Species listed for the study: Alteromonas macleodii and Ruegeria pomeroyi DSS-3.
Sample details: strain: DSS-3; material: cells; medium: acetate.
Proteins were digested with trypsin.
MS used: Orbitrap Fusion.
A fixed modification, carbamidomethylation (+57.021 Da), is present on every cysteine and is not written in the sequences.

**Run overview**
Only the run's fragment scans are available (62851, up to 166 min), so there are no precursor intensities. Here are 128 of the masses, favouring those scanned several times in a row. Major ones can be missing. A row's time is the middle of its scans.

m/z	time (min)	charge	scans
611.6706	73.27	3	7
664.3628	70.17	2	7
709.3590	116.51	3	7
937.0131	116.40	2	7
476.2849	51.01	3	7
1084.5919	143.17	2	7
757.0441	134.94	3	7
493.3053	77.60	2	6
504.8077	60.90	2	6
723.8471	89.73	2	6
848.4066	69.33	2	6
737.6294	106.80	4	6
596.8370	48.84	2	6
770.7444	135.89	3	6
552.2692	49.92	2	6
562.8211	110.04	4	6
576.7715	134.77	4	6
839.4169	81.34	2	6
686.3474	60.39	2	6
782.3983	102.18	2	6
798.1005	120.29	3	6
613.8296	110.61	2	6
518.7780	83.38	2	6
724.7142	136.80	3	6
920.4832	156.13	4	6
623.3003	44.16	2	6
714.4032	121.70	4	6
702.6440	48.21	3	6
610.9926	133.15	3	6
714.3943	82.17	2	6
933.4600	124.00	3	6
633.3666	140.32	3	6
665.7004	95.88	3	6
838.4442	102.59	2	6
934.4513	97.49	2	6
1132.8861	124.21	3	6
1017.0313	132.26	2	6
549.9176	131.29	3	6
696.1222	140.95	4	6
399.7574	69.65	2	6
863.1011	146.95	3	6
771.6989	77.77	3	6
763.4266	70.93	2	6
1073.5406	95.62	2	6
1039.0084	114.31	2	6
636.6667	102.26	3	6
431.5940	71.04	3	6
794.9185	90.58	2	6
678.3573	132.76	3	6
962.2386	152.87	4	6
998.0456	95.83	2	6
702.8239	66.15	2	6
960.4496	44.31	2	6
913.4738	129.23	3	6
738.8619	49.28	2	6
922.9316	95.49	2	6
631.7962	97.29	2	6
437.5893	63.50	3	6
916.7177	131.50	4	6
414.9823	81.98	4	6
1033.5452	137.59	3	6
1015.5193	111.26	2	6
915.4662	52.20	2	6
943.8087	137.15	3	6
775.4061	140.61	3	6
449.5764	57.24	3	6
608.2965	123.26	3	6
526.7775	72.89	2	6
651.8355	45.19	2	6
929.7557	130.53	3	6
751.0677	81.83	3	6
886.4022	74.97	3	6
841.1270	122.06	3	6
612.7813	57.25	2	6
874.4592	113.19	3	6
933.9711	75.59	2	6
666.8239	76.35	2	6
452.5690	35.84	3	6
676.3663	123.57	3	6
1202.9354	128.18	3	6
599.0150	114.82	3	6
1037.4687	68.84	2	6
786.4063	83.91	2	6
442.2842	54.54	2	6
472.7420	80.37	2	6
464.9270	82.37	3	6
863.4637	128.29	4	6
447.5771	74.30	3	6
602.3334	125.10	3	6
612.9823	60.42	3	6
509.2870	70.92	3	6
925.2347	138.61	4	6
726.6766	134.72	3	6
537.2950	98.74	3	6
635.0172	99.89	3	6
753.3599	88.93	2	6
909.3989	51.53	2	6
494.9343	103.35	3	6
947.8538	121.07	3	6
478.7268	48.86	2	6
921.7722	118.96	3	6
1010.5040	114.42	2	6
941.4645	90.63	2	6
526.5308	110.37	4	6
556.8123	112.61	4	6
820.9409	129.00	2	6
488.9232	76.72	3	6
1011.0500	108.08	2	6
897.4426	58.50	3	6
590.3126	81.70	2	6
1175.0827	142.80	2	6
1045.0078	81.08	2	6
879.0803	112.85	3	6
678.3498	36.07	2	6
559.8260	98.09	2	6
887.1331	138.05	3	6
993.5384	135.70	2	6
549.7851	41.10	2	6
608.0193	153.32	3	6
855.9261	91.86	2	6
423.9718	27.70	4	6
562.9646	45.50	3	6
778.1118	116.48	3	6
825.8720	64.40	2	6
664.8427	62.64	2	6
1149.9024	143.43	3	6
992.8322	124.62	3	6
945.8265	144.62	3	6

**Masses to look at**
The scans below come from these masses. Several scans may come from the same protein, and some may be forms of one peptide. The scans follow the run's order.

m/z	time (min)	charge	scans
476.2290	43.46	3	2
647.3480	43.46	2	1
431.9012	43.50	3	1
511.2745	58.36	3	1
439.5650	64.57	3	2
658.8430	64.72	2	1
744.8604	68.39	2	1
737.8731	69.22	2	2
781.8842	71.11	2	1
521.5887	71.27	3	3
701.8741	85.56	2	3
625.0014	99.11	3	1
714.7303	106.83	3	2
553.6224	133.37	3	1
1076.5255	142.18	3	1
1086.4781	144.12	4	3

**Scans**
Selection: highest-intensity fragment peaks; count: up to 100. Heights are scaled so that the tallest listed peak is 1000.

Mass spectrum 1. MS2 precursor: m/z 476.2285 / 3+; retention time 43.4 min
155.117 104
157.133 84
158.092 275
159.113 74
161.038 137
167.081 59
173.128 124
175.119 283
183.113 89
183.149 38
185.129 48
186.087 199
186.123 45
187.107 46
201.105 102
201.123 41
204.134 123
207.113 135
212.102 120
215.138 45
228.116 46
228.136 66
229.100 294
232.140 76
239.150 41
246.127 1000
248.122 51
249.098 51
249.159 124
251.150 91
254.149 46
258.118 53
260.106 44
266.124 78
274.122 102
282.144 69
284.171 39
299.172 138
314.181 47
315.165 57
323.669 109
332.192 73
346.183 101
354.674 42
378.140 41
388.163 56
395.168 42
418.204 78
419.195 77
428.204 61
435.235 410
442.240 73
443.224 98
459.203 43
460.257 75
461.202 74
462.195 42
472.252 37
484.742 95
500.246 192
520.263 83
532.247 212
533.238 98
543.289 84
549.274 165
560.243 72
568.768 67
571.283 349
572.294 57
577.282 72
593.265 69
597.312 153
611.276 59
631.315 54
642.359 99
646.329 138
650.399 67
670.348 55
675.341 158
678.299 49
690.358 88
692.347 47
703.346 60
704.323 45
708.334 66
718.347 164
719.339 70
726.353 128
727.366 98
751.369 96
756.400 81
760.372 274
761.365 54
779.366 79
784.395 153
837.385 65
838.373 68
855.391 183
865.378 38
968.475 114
Peptide call: CLNALEEHQQGK
Posterior probability: 99%
Not ruled out: none in contention
Identified fragments:
a2	246.127
y7	855.391
y5	597.312
internal LNA	299.172
y6	726.353
y2	204.134
y8	968.475
b2	274.122
y4-NH3	443.224
y8²⁺	484.742
y9²⁺	520.263
y7-H2O²⁺	419.195
y4	460.257
y3	332.192
y4-H2O	442.240
y10²⁺	577.282
y7-NH3	838.373
y10-NH3²⁺	568.768
y6-H2O	708.334
y7-H2O	837.385
y7²⁺	428.204
y3-NH3	315.165
b5	572.294
b3	388.163
y3-H2O	314.181
y2-NH3	187.107
y2-H2O	186.123
b4	459.203
y6-H2O²⁺	354.674
internal EHQ	395.168

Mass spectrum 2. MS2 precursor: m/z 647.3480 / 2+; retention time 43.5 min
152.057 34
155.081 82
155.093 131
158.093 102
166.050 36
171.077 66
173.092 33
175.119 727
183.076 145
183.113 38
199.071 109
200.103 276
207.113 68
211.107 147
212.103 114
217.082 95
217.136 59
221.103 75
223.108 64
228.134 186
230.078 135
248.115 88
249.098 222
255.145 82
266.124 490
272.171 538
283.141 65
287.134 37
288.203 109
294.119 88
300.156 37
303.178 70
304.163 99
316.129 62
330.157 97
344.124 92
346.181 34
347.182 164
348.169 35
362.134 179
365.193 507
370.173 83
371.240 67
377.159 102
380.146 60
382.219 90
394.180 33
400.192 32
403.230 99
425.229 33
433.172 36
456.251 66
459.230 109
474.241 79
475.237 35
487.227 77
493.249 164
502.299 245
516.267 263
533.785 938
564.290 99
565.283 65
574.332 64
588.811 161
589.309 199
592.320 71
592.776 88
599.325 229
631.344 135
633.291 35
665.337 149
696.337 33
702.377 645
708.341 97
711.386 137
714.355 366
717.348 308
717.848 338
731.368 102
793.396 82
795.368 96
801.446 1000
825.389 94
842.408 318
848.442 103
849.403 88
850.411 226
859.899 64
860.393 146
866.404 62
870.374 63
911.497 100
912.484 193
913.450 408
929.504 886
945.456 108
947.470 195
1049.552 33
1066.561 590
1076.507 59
Peptide call: VQHQVAEVVER
Posterior probability: 99%
Not ruled out: none in contention
Identified fragments:
y7	801.446
y9²⁺	533.785
y8	929.504
y1	175.119
y6	702.377
y9	1066.561
b3	365.193
internal QH	266.124
y4	502.299
y10-H2O²⁺ isotope	589.309
y8-NH3	912.484
b2	228.134
b3-H2O	347.182
b4	493.249
y10-H2O²⁺	588.811
b2-NH3	211.107
y5	631.344
y1-NH3	158.093
y8-H2O	911.497
y3	403.230
y2	304.163
b5	592.320
y8-H2O²⁺	456.251
y2-NH3	287.134
internal VAE	300.156
b3-NH3	348.169
b4-H2O	475.237
internal QHQ	394.180
Probable co-eluting peptide: ESYAQDNNVPR (2+, m/z 646.79): b2 217.082, y2 272.171, y3 371.240, b3 380.146, y5 599.325, y6 714.355, y7 842.408, y8 913.450, y9 1076.507

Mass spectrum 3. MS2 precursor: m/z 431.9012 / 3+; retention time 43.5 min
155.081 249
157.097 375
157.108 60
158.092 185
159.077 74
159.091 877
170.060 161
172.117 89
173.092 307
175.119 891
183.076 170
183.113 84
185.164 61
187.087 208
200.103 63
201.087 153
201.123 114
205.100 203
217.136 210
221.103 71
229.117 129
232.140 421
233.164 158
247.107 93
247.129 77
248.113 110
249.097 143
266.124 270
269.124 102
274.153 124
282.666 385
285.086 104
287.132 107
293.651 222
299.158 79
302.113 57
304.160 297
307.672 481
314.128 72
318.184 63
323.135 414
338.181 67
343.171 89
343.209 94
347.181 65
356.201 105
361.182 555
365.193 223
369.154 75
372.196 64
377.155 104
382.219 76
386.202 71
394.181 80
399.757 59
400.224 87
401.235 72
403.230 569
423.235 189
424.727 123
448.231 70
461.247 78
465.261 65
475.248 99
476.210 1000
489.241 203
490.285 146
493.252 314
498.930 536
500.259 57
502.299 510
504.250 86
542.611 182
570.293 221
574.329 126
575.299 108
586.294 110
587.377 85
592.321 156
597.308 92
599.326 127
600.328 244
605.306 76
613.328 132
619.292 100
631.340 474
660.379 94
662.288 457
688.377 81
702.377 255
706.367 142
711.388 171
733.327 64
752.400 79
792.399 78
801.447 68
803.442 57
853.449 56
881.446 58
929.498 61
Same neutral mass as scan 2, in a different charge state and at about the same time. The peaks in common include that scan's y1, y2, y3, y4, y5, y6, y7 and y8.
Peptide call: VQHQVAEVVER
Posterior probability: 99%
Not ruled out: none in contention
Identified fragments:
y1	175.119
y3	403.230
y4	502.299
y5	631.340
b4	493.252
y2	304.160
y6	702.377
b3	365.193
y1-NH3	158.092
b5	592.321
y5-H2O	613.328
b5-NH3	575.299
y2-NH3	287.132
internal QHQ	394.181
b7	792.399
b4²⁺	247.129
y3-NH3	386.202
y7	801.447
y8²⁺	465.261
b3-H2O	347.181
y8	929.498
y1-H2O	157.108
Probable co-eluting peptide: EAWDEGR (2+, m/z 431.69): b2 201.087, y2 232.140, y3 361.182, y4 476.210, y5 662.288, y6 733.327

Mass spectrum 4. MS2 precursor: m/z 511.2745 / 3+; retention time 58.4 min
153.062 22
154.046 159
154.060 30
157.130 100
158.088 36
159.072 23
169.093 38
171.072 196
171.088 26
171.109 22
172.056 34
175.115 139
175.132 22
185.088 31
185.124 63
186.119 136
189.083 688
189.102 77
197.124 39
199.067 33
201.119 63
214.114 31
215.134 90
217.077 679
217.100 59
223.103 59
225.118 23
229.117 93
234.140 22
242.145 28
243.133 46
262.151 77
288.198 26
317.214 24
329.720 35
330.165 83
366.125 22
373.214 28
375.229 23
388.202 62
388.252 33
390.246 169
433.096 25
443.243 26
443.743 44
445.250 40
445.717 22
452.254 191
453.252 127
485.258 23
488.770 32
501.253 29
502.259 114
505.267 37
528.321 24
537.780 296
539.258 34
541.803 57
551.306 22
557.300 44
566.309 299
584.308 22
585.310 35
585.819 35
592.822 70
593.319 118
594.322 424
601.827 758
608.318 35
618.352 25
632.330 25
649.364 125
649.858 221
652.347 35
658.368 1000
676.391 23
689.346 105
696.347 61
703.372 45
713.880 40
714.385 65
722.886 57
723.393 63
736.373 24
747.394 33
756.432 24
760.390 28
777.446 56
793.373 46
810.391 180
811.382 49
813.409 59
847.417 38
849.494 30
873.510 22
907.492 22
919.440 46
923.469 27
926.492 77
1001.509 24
Peptide call: SELAIDREIDRSK
Posterior probability: 99%
Not ruled out: none in contention
Identified fragments:
y11²⁺	658.368
y10²⁺	601.827
y9²⁺	566.309
y11-NH3²⁺	649.858
y7²⁺	452.254
y3	390.246
y11-H2O²⁺	649.364
y10-NH3²⁺	593.319
b3	330.165
y10-H2O²⁺	592.822
y12-NH3²⁺	714.385
y12²⁺ isotope	723.393
y12²⁺	722.886
y7-NH3²⁺	443.743
y9-H2O²⁺	557.300
y12-H2O²⁺	713.880
y4	505.267
y6	747.394
y8-NH3²⁺	501.253
y3-NH3	373.214
y7-H2O²⁺	443.243
y5	618.352
y8-NH3	1001.509
y2	234.140

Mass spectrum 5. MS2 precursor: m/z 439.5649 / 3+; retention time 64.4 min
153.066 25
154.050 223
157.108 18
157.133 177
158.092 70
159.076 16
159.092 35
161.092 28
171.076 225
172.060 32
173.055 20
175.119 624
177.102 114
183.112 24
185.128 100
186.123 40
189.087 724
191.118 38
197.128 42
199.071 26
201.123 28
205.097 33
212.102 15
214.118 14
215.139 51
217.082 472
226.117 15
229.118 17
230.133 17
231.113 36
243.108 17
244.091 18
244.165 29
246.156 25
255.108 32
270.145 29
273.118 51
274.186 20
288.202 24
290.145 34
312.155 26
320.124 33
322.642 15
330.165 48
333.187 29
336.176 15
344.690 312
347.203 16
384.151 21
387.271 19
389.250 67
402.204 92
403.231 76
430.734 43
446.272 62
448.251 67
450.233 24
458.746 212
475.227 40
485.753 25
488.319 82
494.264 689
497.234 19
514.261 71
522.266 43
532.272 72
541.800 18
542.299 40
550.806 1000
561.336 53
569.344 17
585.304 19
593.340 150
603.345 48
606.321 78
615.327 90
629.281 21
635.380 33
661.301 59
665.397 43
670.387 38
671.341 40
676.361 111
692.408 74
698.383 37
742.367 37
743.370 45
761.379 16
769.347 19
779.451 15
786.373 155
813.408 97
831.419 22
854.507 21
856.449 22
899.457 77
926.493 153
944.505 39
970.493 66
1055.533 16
Relative to scan 4, this peptide measures about 215.13 Da lighter. Recurring here: that scan's b3. Shifted by that mass, divided by the ion's charge: that scan's y3 to 175.119 (y1 here), y4 to 290.145 (y2 here), y5 to 403.231 (y3 here), y6 to 532.272 (y4 here), y7²⁺ to 344.690 (y5²⁺ here).
Peptide call: SELAIDREIDR
Posterior probability: 99%
Not ruled out: none in contention
Identified fragments:
y9²⁺	550.806
a2	189.087
y8²⁺	494.264
y1	175.119
b2	217.082
y5²⁺	344.690
y7²⁺	458.746
internal LA-CO	157.133
y6-NH3	786.373
internal LA	185.128
y6²⁺	402.204
y10²⁺	615.327
y10-H2O²⁺	606.321
y7-NH3	899.457
y3	403.231
y4	532.272
y4-H2O	514.261
y1-NH3	158.092
y8-NH3	970.493
y2-NH3	273.118
b3	330.165
y5-NH3	671.341
y2	290.145
internal ID-CO	201.123
b3-H2O	312.155
b2-H2O	199.071
y8-NH3²⁺	485.753
y7-NH3²⁺	450.233
y1-H2O	157.108
y9-H2O²⁺	541.800
internal ID	229.118
y5-NH3²⁺	336.176

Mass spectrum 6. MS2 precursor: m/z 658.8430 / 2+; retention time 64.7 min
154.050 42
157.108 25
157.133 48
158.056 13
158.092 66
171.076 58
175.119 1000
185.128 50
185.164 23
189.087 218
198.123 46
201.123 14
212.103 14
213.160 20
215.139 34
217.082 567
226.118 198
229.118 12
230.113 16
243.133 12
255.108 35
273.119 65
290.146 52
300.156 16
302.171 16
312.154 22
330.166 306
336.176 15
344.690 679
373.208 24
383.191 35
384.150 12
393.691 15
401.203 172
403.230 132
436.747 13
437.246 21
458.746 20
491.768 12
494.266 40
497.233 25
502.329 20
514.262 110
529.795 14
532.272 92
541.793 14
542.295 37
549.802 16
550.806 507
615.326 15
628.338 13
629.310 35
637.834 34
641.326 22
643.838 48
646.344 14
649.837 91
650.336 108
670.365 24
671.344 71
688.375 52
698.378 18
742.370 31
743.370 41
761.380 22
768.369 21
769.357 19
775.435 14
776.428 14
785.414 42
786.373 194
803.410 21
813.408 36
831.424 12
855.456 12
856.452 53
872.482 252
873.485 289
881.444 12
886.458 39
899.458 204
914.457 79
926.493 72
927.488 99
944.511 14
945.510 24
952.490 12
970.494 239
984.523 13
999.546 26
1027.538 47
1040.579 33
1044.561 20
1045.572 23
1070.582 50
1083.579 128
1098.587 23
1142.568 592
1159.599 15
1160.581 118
Same neutral mass as scan 5, at another charge and at about the same time. The peaks in common include scan 5's y2, y3, y4, y5²⁺, y7²⁺, y8²⁺, y9²⁺ and y10²⁺.
Peptide call: SELAIDREIDR
Posterior probability: 99%
Not ruled out: none in contention
Identified fragments:
y1	175.119
y5²⁺	344.690
b10	1142.568
b2	217.082
y9²⁺	550.806
b3	330.166
y8-NH3	970.494
a2	189.087
y7-NH3	899.458
y6-NH3	786.373
b4	401.203
y3	403.230
y9-NH3	1083.579
y4-H2O	514.262
precursor-NH3²⁺	650.336
y4	532.272
precursor-H2O²⁺	649.837
b8	914.457
y5-NH3	671.344
y1-NH3	158.092
y2-NH3	273.119
y5	688.375
y2	290.146
internal LA	185.128
internal LA-CO	157.133
b9	1027.538
b7	785.414
y8²⁺	494.266
a8	886.458
y9-NH3²⁺	542.295
b4-H2O	383.191
b6	629.310
internal EL-CO	215.139
a9	999.546
y1-H2O	157.108
a4	373.208
y5-H2O	670.365
b3-H2O	312.154
y7²⁺	458.746
internal AID	300.156
a3	302.171
y5-NH3²⁺	336.176
y6-NH3²⁺	393.691
y10²⁺	615.326
internal ID-CO	201.123
internal ID	229.118
internal EL	243.133

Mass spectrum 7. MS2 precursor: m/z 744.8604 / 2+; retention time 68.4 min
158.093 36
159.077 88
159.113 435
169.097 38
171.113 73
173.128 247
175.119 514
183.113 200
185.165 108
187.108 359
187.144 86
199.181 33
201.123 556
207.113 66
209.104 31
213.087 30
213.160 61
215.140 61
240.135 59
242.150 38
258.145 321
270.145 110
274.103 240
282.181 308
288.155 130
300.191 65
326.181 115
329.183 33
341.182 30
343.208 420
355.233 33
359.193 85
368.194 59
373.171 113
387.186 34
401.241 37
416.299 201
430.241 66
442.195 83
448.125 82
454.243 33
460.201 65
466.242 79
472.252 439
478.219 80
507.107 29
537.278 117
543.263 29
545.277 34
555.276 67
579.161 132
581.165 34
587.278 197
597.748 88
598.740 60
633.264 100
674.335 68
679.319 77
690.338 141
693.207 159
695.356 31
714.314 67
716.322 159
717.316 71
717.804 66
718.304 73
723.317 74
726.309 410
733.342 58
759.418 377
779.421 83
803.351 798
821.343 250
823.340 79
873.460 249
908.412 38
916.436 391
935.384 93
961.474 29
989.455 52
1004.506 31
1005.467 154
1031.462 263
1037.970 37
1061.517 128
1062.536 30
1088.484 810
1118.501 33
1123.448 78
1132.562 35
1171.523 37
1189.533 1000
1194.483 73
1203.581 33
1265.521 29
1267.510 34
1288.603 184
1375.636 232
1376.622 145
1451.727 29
Peptide call: ISVTGDISEDEPAR
Posterior probability: 99%
Not ruled out: none in contention
Identified fragments:
y11	1189.533
y10	1088.484
y7	803.351
b2	201.123
y1	175.119
y4	472.252
internal SV-CO	159.113
y3	343.208
y8	916.436
internal SV	187.108
internal VTG	258.145
b3-H2O	282.181
y9	1031.462
a2	173.128
internal TGD	274.103
y13	1375.636
b2-H2O	183.113
y5	587.278
y12	1288.603
y6	716.322
internal SVT	288.155
y3-NH3	326.181
internal VTGD	373.171
internal SVT-H2O	270.145
internal TG	159.077
y13-H2O²⁺	679.319
b6-H2O	555.276
b3	300.191
internal VTG-H2O	240.135
internal PA	169.097
y11-H2O	1171.523
b4	401.241
y1-NH3	158.093
internal TGDI	387.186
y4-H2O	454.243

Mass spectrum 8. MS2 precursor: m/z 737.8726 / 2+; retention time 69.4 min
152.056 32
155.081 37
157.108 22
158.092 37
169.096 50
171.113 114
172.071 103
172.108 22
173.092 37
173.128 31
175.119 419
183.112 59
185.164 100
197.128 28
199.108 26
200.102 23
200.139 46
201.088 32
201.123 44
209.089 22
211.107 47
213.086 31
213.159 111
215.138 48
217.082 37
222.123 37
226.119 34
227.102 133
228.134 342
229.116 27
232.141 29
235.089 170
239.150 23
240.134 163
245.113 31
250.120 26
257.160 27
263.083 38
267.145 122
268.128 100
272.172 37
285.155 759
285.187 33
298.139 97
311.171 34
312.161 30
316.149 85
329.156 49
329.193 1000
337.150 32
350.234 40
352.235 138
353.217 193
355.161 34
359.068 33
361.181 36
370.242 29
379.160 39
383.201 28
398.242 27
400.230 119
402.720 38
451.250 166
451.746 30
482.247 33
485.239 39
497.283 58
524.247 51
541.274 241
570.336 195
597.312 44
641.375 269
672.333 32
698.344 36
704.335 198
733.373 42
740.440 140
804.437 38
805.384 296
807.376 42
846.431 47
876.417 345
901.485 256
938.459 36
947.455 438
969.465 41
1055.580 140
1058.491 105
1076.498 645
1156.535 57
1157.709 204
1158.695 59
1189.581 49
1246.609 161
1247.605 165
Peptide call: LNGIEAATYPDGPR via the M+1 peak
Posterior probability: 99%
Not ruled out: none in contention
Identified fragments:
y3	329.193
b3	285.155
y10	1076.498
y9	947.455
y1	175.119
y8	876.417
b2	228.134
y7	805.384
y5	541.274
y6	704.335
y12 isotope	1247.605
y12	1246.609
b3-H2O	267.145
internal GI	171.113
y10-H2O	1058.491
internal NG	172.071
b3-NH3	268.128
y5-NH3	524.247
y11	1189.581
b2-NH3	211.107
a2	200.139
y1-NH3	158.092
y2	272.172
internal GP	155.081
internal AT	173.092
internal EA	201.088
internal PD	213.086
a4	370.242
b4	398.242
a3	257.160
y1-H2O	157.108

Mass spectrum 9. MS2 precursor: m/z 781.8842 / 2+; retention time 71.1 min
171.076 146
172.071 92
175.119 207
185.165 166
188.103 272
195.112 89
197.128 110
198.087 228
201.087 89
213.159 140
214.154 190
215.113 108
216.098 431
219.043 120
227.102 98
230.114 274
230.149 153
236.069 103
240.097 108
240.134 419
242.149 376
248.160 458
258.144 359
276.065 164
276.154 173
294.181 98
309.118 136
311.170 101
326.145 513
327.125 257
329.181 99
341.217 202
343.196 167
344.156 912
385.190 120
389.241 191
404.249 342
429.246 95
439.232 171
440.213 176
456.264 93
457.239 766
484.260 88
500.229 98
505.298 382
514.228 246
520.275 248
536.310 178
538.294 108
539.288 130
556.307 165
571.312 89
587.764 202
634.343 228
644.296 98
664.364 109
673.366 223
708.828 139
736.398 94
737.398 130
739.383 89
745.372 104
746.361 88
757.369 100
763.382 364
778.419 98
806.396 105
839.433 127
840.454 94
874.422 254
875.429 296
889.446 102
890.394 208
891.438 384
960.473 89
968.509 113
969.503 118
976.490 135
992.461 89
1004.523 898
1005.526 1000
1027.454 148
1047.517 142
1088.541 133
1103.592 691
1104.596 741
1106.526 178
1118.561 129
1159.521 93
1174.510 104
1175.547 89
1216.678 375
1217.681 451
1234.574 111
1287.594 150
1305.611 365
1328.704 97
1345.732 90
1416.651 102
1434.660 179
Peptide call: KEAEETAMHFLEK
Posterior probability: 90%
Not ruled out: none in contention
Identified fragments:
b2-H2O	240.134
y11	1305.611
b2	258.144
y7	875.429
b9²⁺	514.228
y5	673.366
b8	890.394
b10²⁺	587.764
y3	389.241
y12	1434.660
y4	536.310
b4-H2O	440.213
y2	276.154
a2	230.149
b11	1287.594
b9	1027.454
b12²⁺	708.828
y8	976.490
y10	1234.574
b10	1174.510
b12	1416.651
b3-H2O	311.170
b3	329.181
b11²⁺	644.296
Probable co-eluting peptide: NTQLVLQEETGVTK (2+, m/z 780.41): b2 216.098, y2 248.160, b3 344.156, y4 404.249, b4 457.239, y5 505.298, b5 556.307, y6 634.343, y7 763.382, y8 891.438, y9 1004.523, y10 1103.592, y11 1216.678

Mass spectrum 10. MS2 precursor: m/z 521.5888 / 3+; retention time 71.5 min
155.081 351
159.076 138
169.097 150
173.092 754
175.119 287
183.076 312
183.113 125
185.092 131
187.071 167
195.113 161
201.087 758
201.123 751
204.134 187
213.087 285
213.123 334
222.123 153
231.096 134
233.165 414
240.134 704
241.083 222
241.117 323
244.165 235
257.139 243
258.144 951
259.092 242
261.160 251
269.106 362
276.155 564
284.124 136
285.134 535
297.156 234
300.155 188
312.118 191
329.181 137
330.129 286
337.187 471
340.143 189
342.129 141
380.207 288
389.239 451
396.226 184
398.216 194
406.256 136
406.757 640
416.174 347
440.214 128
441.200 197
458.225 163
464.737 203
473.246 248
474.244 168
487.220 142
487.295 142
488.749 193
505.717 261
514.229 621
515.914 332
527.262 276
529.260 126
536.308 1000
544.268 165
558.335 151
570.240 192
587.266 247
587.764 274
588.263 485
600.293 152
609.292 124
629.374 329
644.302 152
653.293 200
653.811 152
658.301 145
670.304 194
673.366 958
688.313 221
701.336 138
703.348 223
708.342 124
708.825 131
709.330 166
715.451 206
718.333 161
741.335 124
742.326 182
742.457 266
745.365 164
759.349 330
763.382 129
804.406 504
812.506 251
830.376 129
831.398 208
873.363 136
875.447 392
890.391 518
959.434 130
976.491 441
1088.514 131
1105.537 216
The same neutral mass as scan 9, in a different charge state and at about the same time. Shared peaks include scan 9's b11²⁺, b12²⁺, y2, y3, y4, y5, y7 and y8.
Peptide call: KEAEETAMHFLEK
Posterior probability: 99%
Not ruled out: none in contention
Identified fragments:
y4	536.308
y5	673.366
b2	258.144
internal EA	201.087
internal TA	173.092
b2-H2O	240.134
b9²⁺	514.229
y2	276.155
b5-H2O²⁺	285.134
b8	890.391
y6	804.406
y5²⁺	337.187
y3	389.239
y8	976.491
internal FL-CO	233.165
y7	875.447
internal MH	269.106
internal TA-H2O	155.081
internal MHF	416.174
precursor-NH3³⁺	515.914
b7	759.349
b2-NH3	241.117
internal EA-H2O	183.076
internal EAE	330.129
internal ET-H2O	213.087
internal HFLE	527.262
b10²⁺	587.764
b9-NH3²⁺	505.717
internal FL	261.160
b5	587.266
internal EE	259.092
internal EE-H2O	241.083
b6	688.313
y9	1105.537
b4-NH3	441.200
b6-H2O	670.304
internal HFL	398.216
y8²⁺	488.749
b5-NH3	570.240
internal EAE-H2O	312.118
internal AMH	340.143
b7-NH3	742.326
b12²⁺ isotope	709.330
y9-H2O²⁺	544.268
b4	458.225
b11²⁺	644.302
b3	329.181
b8-NH3	873.363
internal ET	231.096
b12²⁺	708.825
y9-NH3	1088.514
b4-H2O	440.214
internal MHFL	529.260
b7-H2O	741.335
Probable co-eluting peptide: DAILAAGGVVR (2+, m/z 521.31): y1 175.119, b2 187.071, b3 300.155, y5 487.295, y6 558.335, y7 629.374, y8 742.457

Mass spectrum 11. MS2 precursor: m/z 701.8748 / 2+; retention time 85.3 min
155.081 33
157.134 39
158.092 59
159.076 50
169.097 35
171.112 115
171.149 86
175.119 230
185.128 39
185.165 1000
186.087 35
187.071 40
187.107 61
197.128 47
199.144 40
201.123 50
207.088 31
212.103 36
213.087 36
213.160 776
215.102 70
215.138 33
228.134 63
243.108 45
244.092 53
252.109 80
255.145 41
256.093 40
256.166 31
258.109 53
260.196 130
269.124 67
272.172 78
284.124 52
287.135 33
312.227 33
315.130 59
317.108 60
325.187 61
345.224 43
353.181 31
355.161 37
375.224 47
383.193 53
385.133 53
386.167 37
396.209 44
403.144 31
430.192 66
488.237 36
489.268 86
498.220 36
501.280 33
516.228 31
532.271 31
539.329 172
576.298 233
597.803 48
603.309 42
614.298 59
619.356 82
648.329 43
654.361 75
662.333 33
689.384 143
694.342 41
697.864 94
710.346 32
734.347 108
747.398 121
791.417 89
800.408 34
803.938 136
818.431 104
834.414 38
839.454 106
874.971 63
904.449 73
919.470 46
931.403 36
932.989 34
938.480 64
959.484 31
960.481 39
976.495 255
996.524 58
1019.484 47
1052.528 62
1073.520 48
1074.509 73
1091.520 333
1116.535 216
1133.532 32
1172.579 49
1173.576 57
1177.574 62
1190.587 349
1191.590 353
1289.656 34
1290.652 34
Peptide call: IVVDGTELSNDLK
Posterior probability: 99%
Not ruled out: none in contention
Identified fragments:
a2	185.165
b2	213.160
y11 isotope	1191.590
y11	1190.587
y10	1091.520
y9	976.495
y5	576.298
y6	689.384
y2	260.196
y7	818.431
y4	489.268
internal VV-CO	171.149
internal VD	215.102
internal LSND	430.192
internal VD-CO	187.107
internal SND	317.108
y11-H2O isotope	1173.576
internal GT	159.076
internal LS	201.123
y11-H2O	1172.579
y10-H2O	1073.520
y3	375.224
y8	919.470
internal VV	199.144
y7-H2O	800.408
y12	1289.656
y12 isotope	1290.652
b3	312.227
internal DGTE	403.144

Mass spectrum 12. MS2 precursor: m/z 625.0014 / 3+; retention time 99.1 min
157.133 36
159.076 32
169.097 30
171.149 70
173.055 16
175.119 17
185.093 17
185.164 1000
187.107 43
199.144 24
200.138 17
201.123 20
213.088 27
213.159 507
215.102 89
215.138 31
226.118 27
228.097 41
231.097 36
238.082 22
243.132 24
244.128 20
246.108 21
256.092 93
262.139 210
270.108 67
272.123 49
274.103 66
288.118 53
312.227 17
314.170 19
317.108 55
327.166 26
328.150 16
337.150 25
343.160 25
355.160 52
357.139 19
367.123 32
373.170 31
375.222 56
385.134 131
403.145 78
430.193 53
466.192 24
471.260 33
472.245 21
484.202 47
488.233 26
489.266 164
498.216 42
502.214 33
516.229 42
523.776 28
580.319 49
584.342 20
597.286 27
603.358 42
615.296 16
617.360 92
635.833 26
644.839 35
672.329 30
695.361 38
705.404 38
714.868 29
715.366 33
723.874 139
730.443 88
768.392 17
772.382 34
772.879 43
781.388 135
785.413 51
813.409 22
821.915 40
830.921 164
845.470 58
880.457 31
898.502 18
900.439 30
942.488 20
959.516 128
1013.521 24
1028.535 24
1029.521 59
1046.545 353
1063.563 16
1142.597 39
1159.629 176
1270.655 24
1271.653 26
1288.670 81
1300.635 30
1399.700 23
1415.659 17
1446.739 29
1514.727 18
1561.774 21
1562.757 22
Compared with scan 11, this peptide measures about 470.25 Da heavier. Shared peaks include that scan's b2 and b3. Moved by the same mass: scan 11's y2 to 730.443 (y6 here), y3 to 845.470 (y7 here), y4 to 959.516 (y8 here), y5 to 1046.545 (y9 here), y6 to 1159.629 (y10 here).
Peptide call: IVVDGTELSNDLKNIDK
Posterior probability: 99%
Not ruled out: none in contention
Identified fragments:
a2	185.164
b2	213.159
y9	1046.545
y2	262.139
y10	1159.629
y4	489.266
y15²⁺	830.921
y13²⁺	723.874
y14²⁺	781.388
y8	959.516
internal DGT-H2O	256.092
y5	617.360
internal VD	215.102
y6	730.443
y11	1288.670
internal DGTE	403.145
internal VV-CO	171.149
internal GTE-H2O	270.108
internal DGT	274.103
y9-NH3	1029.521
y7	845.470
y3	375.222
internal SND	317.108
internal GTE	288.118
internal LSND	430.193
y10²⁺	580.319
internal VDG	272.123
internal VD-CO	187.107
y14-NH3²⁺	772.879
y15-H2O²⁺	821.915
y10-NH3	1142.597
y12²⁺	695.361
internal TE	231.097
y11²⁺	644.839
y14-H2O²⁺	772.382
y13-NH3²⁺	715.366
internal GT	159.076
internal VDGT	373.170
y16²⁺	880.457
internal EL-CO	215.138
y13-H2O²⁺	714.868
y13	1446.739
y9²⁺	523.776
internal TE-H2O	213.088
y11-H2O²⁺	635.833
y11-NH3	1271.653
internal NDL	343.160
internal EL	243.132
internal VV	199.144
y11-H2O	1270.655
y14	1561.774
internal LS	201.123
y2-H2O	244.128
y8-NH3	942.488
internal VVD	314.170
b3	312.227
internal DG	173.055

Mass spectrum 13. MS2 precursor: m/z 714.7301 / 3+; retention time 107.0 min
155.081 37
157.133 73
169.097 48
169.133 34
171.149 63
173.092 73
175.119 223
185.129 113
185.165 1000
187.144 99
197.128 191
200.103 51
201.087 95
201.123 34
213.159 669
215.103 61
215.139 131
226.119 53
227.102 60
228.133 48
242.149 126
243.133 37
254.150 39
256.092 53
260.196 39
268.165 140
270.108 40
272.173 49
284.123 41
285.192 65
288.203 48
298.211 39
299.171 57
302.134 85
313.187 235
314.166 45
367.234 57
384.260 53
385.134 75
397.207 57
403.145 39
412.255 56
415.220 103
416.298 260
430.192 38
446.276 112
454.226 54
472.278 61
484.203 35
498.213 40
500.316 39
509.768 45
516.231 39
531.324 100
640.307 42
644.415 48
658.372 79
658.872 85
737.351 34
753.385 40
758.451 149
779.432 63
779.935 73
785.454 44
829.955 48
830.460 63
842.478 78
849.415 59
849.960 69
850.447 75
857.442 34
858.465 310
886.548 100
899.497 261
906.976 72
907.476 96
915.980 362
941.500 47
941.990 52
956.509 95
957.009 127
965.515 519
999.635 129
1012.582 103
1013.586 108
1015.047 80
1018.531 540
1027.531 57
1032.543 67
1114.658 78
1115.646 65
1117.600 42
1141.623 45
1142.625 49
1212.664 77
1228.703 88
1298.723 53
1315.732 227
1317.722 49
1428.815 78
Compared with scan 12, the neutral mass is about 269.19 Da heavier. Recurring here: scan 12's b2. Shifted by that mass: scan 12's y2 to 531.324 (y4 here), y4 to 758.451 (y6 here), y5 to 886.548 (y7 here), y6 to 999.635 (y8 here), y7 to 1114.658 (y9 here).
Peptide call: IVVDGTELSNDLKNIDKIR
Posterior probability: 99%
Not ruled out: none in contention
Identified fragments:
a2	185.165
b2	213.159
y17²⁺	965.515
y16²⁺	915.980
y15²⁺	858.465
y3	416.298
y11	1315.732
y1	175.119
y6	758.451
internal EL-CO	215.139
y8	999.635
y17-NH3²⁺	957.009
y4	531.324
y7	886.548
y16-H2O²⁺ isotope	907.476
y17-H2O²⁺	956.509
y10	1228.703
y11²⁺ isotope	658.872
y18²⁺	1015.047
y11²⁺	658.372
y12	1428.815
y9	1114.658
y13²⁺ isotope	779.935
y16-H2O²⁺	906.976
y15-NH3²⁺	849.960
y13²⁺	779.432
y14²⁺ isotope	830.460
internal VD	215.103
y2	288.203
internal NI	228.133
y14²⁺	829.955
y8²⁺	500.316
internal DGTE	403.145
internal LSND	430.192
internal EL	243.133
internal LS	201.123

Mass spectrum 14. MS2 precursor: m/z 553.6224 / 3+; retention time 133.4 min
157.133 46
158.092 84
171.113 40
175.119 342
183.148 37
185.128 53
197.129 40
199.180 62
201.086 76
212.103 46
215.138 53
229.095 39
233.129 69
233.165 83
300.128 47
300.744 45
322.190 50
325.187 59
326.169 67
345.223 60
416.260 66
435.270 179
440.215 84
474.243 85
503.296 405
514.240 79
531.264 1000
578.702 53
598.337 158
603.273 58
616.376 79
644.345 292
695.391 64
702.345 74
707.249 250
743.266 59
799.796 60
Peptide call: NPIDYVLAEIGGNAGR
Posterior probability: 99%
Not ruled out: none in contention
Identified fragments:
y6	531.264
y1	175.119
y7	644.345
y5	474.243
y1-NH3	158.092
b4	440.215
y6-NH3	514.240
internal AE	201.086
b6	702.345
internal PID	326.169
b3	325.187
b5	603.273
internal LA	185.128
internal GGNA	300.128
internal LA-CO	157.133
b2	212.103
internal IG	171.113
internal GGN	229.095

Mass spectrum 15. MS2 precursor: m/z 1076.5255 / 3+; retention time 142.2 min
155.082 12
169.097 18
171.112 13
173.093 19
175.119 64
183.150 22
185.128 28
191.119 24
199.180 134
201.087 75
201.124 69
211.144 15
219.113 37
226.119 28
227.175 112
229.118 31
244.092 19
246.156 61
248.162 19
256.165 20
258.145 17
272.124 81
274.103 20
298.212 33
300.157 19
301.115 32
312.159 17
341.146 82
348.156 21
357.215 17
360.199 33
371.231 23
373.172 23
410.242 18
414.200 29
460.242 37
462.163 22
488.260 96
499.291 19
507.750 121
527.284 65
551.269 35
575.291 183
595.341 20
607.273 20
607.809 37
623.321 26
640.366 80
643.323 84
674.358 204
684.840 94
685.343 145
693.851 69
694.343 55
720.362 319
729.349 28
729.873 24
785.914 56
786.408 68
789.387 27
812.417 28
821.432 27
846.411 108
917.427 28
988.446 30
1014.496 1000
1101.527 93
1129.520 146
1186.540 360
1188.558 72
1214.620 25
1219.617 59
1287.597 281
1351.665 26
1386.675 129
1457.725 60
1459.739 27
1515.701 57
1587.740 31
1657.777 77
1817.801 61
Peptide call: LIANDISMNEIATAIAAEVTGDPAGDVSGANAR
Posterior probability: 90%
Not ruled out: none in contention
Identified fragments:
y11	1014.496
y13	1186.540
y14	1287.597
y7	674.358
y6	575.291
y12	1129.520
y15-H2O²⁺ isotope	685.343
a2	199.180
b13	1386.675
y11²⁺	507.750
b2	227.175
y9	846.411
y5	488.260
y15-H2O²⁺	684.840
b10	1101.527
internal GDPA	341.146
internal AAE	272.124
b6	640.366
y18	1657.777
internal AE	201.087
internal IS	201.124
b5	527.284
y1	175.119
y2	246.156
b14	1457.725
y16	1515.701
y3	360.199
b3	298.212
internal AND	301.115
internal DI	229.118
internal IAND	414.200
internal IA	185.128
y10	917.427
internal PAG	226.119
y8	789.387
b11	1214.620
internal VTGD	373.172
internal SMNE	462.163
internal AIA	256.165
internal TGD	274.103
internal NE	244.092
internal AT	173.093
a5	499.291
internal AEV	300.157
internal PA	169.097
internal IATA	357.215
internal VTG	258.145
internal AT-H2O	155.082

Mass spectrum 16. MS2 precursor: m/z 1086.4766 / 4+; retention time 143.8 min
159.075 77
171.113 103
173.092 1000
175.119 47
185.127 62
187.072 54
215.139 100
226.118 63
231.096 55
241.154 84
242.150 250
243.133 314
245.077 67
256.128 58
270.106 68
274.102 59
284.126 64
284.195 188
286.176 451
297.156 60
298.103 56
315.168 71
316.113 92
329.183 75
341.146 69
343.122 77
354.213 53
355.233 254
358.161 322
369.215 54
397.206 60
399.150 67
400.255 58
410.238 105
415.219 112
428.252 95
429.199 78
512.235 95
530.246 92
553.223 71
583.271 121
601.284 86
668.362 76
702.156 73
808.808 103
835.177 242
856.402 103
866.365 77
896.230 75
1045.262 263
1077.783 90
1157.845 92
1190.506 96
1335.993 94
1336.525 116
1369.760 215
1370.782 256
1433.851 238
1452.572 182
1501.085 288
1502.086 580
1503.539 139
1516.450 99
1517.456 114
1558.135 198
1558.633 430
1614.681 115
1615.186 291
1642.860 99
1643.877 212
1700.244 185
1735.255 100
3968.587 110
Peptide call: no reliable match

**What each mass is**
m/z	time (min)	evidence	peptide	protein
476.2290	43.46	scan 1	CLNALEEHQQGK	Glutamate/glutamine/aspartate/asparagine ABC transporter, ATP-binding protein (Q5LW21)
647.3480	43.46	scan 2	VQHQVAEVVER	Transporter, AcrB/AcrD/AcrF family (Q5LX87)
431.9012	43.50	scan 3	VQHQVAEVVER	Transporter, AcrB/AcrD/AcrF family (Q5LX87)
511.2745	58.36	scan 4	SELAIDREIDRSK	Glutamate/glutamine/aspartate/asparagine ABC transporter, ATP-binding protein (Q5LW21)
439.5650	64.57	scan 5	SELAIDREIDR	Glutamate/glutamine/aspartate/asparagine ABC transporter, ATP-binding protein (Q5LW21)
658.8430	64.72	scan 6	SELAIDREIDR	Glutamate/glutamine/aspartate/asparagine ABC transporter, ATP-binding protein (Q5LW21)
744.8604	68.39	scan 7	ISVTGDISEDEPAR	Transporter, AcrB/AcrD/AcrF family (Q5LX87)
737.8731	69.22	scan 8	LNGIEAATYPDGPR via the M+1 peak	Transporter, AcrB/AcrD/AcrF family (Q5LX87)
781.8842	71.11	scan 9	KEAEETAMHFLEK	Glutamate/glutamine/aspartate/asparagine ABC transporter, ATP-binding protein (Q5LW21)
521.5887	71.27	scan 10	KEAEETAMHFLEK	Glutamate/glutamine/aspartate/asparagine ABC transporter, ATP-binding protein (Q5LW21)
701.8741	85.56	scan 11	IVVDGTELSNDLK	Glutamate/glutamine/aspartate/asparagine ABC transporter, ATP-binding protein (Q5LW21)
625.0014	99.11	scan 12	IVVDGTELSNDLKNIDK	Glutamate/glutamine/aspartate/asparagine ABC transporter, ATP-binding protein (Q5LW21)
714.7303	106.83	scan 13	IVVDGTELSNDLKNIDKIR	Glutamate/glutamine/aspartate/asparagine ABC transporter, ATP-binding protein (Q5LW21)
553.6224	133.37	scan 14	NPIDYVLAEIGGNAGR	Transporter, AcrB/AcrD/AcrF family (Q5LX87)
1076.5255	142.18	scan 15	LIANDISMNEIATAIAAEVTGDPAGDVSGANAR	Transporter, AcrB/AcrD/AcrF family (Q5LX87)
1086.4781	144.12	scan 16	unknown	-

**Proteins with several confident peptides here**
- Scans 1, 4, 5, 6, 9, 10, 11, 12 and 13: 7 peptides of Glutamate/glutamine/aspartate/asparagine ABC transporter, ATP-binding protein (SPO0522, Q5LW21). These scans cover residues 2-14, 67-97 and 132-144 of its 263 residues.
- Scans 2, 3, 7, 8, 14 and 15: 5 peptides of Transporter, AcrB/AcrD/AcrF family (SPO0293, Q5LX87). These scans cover residues 197-229, 298-308, 607-622, 755-768 and 825-838 of its 1133 residues.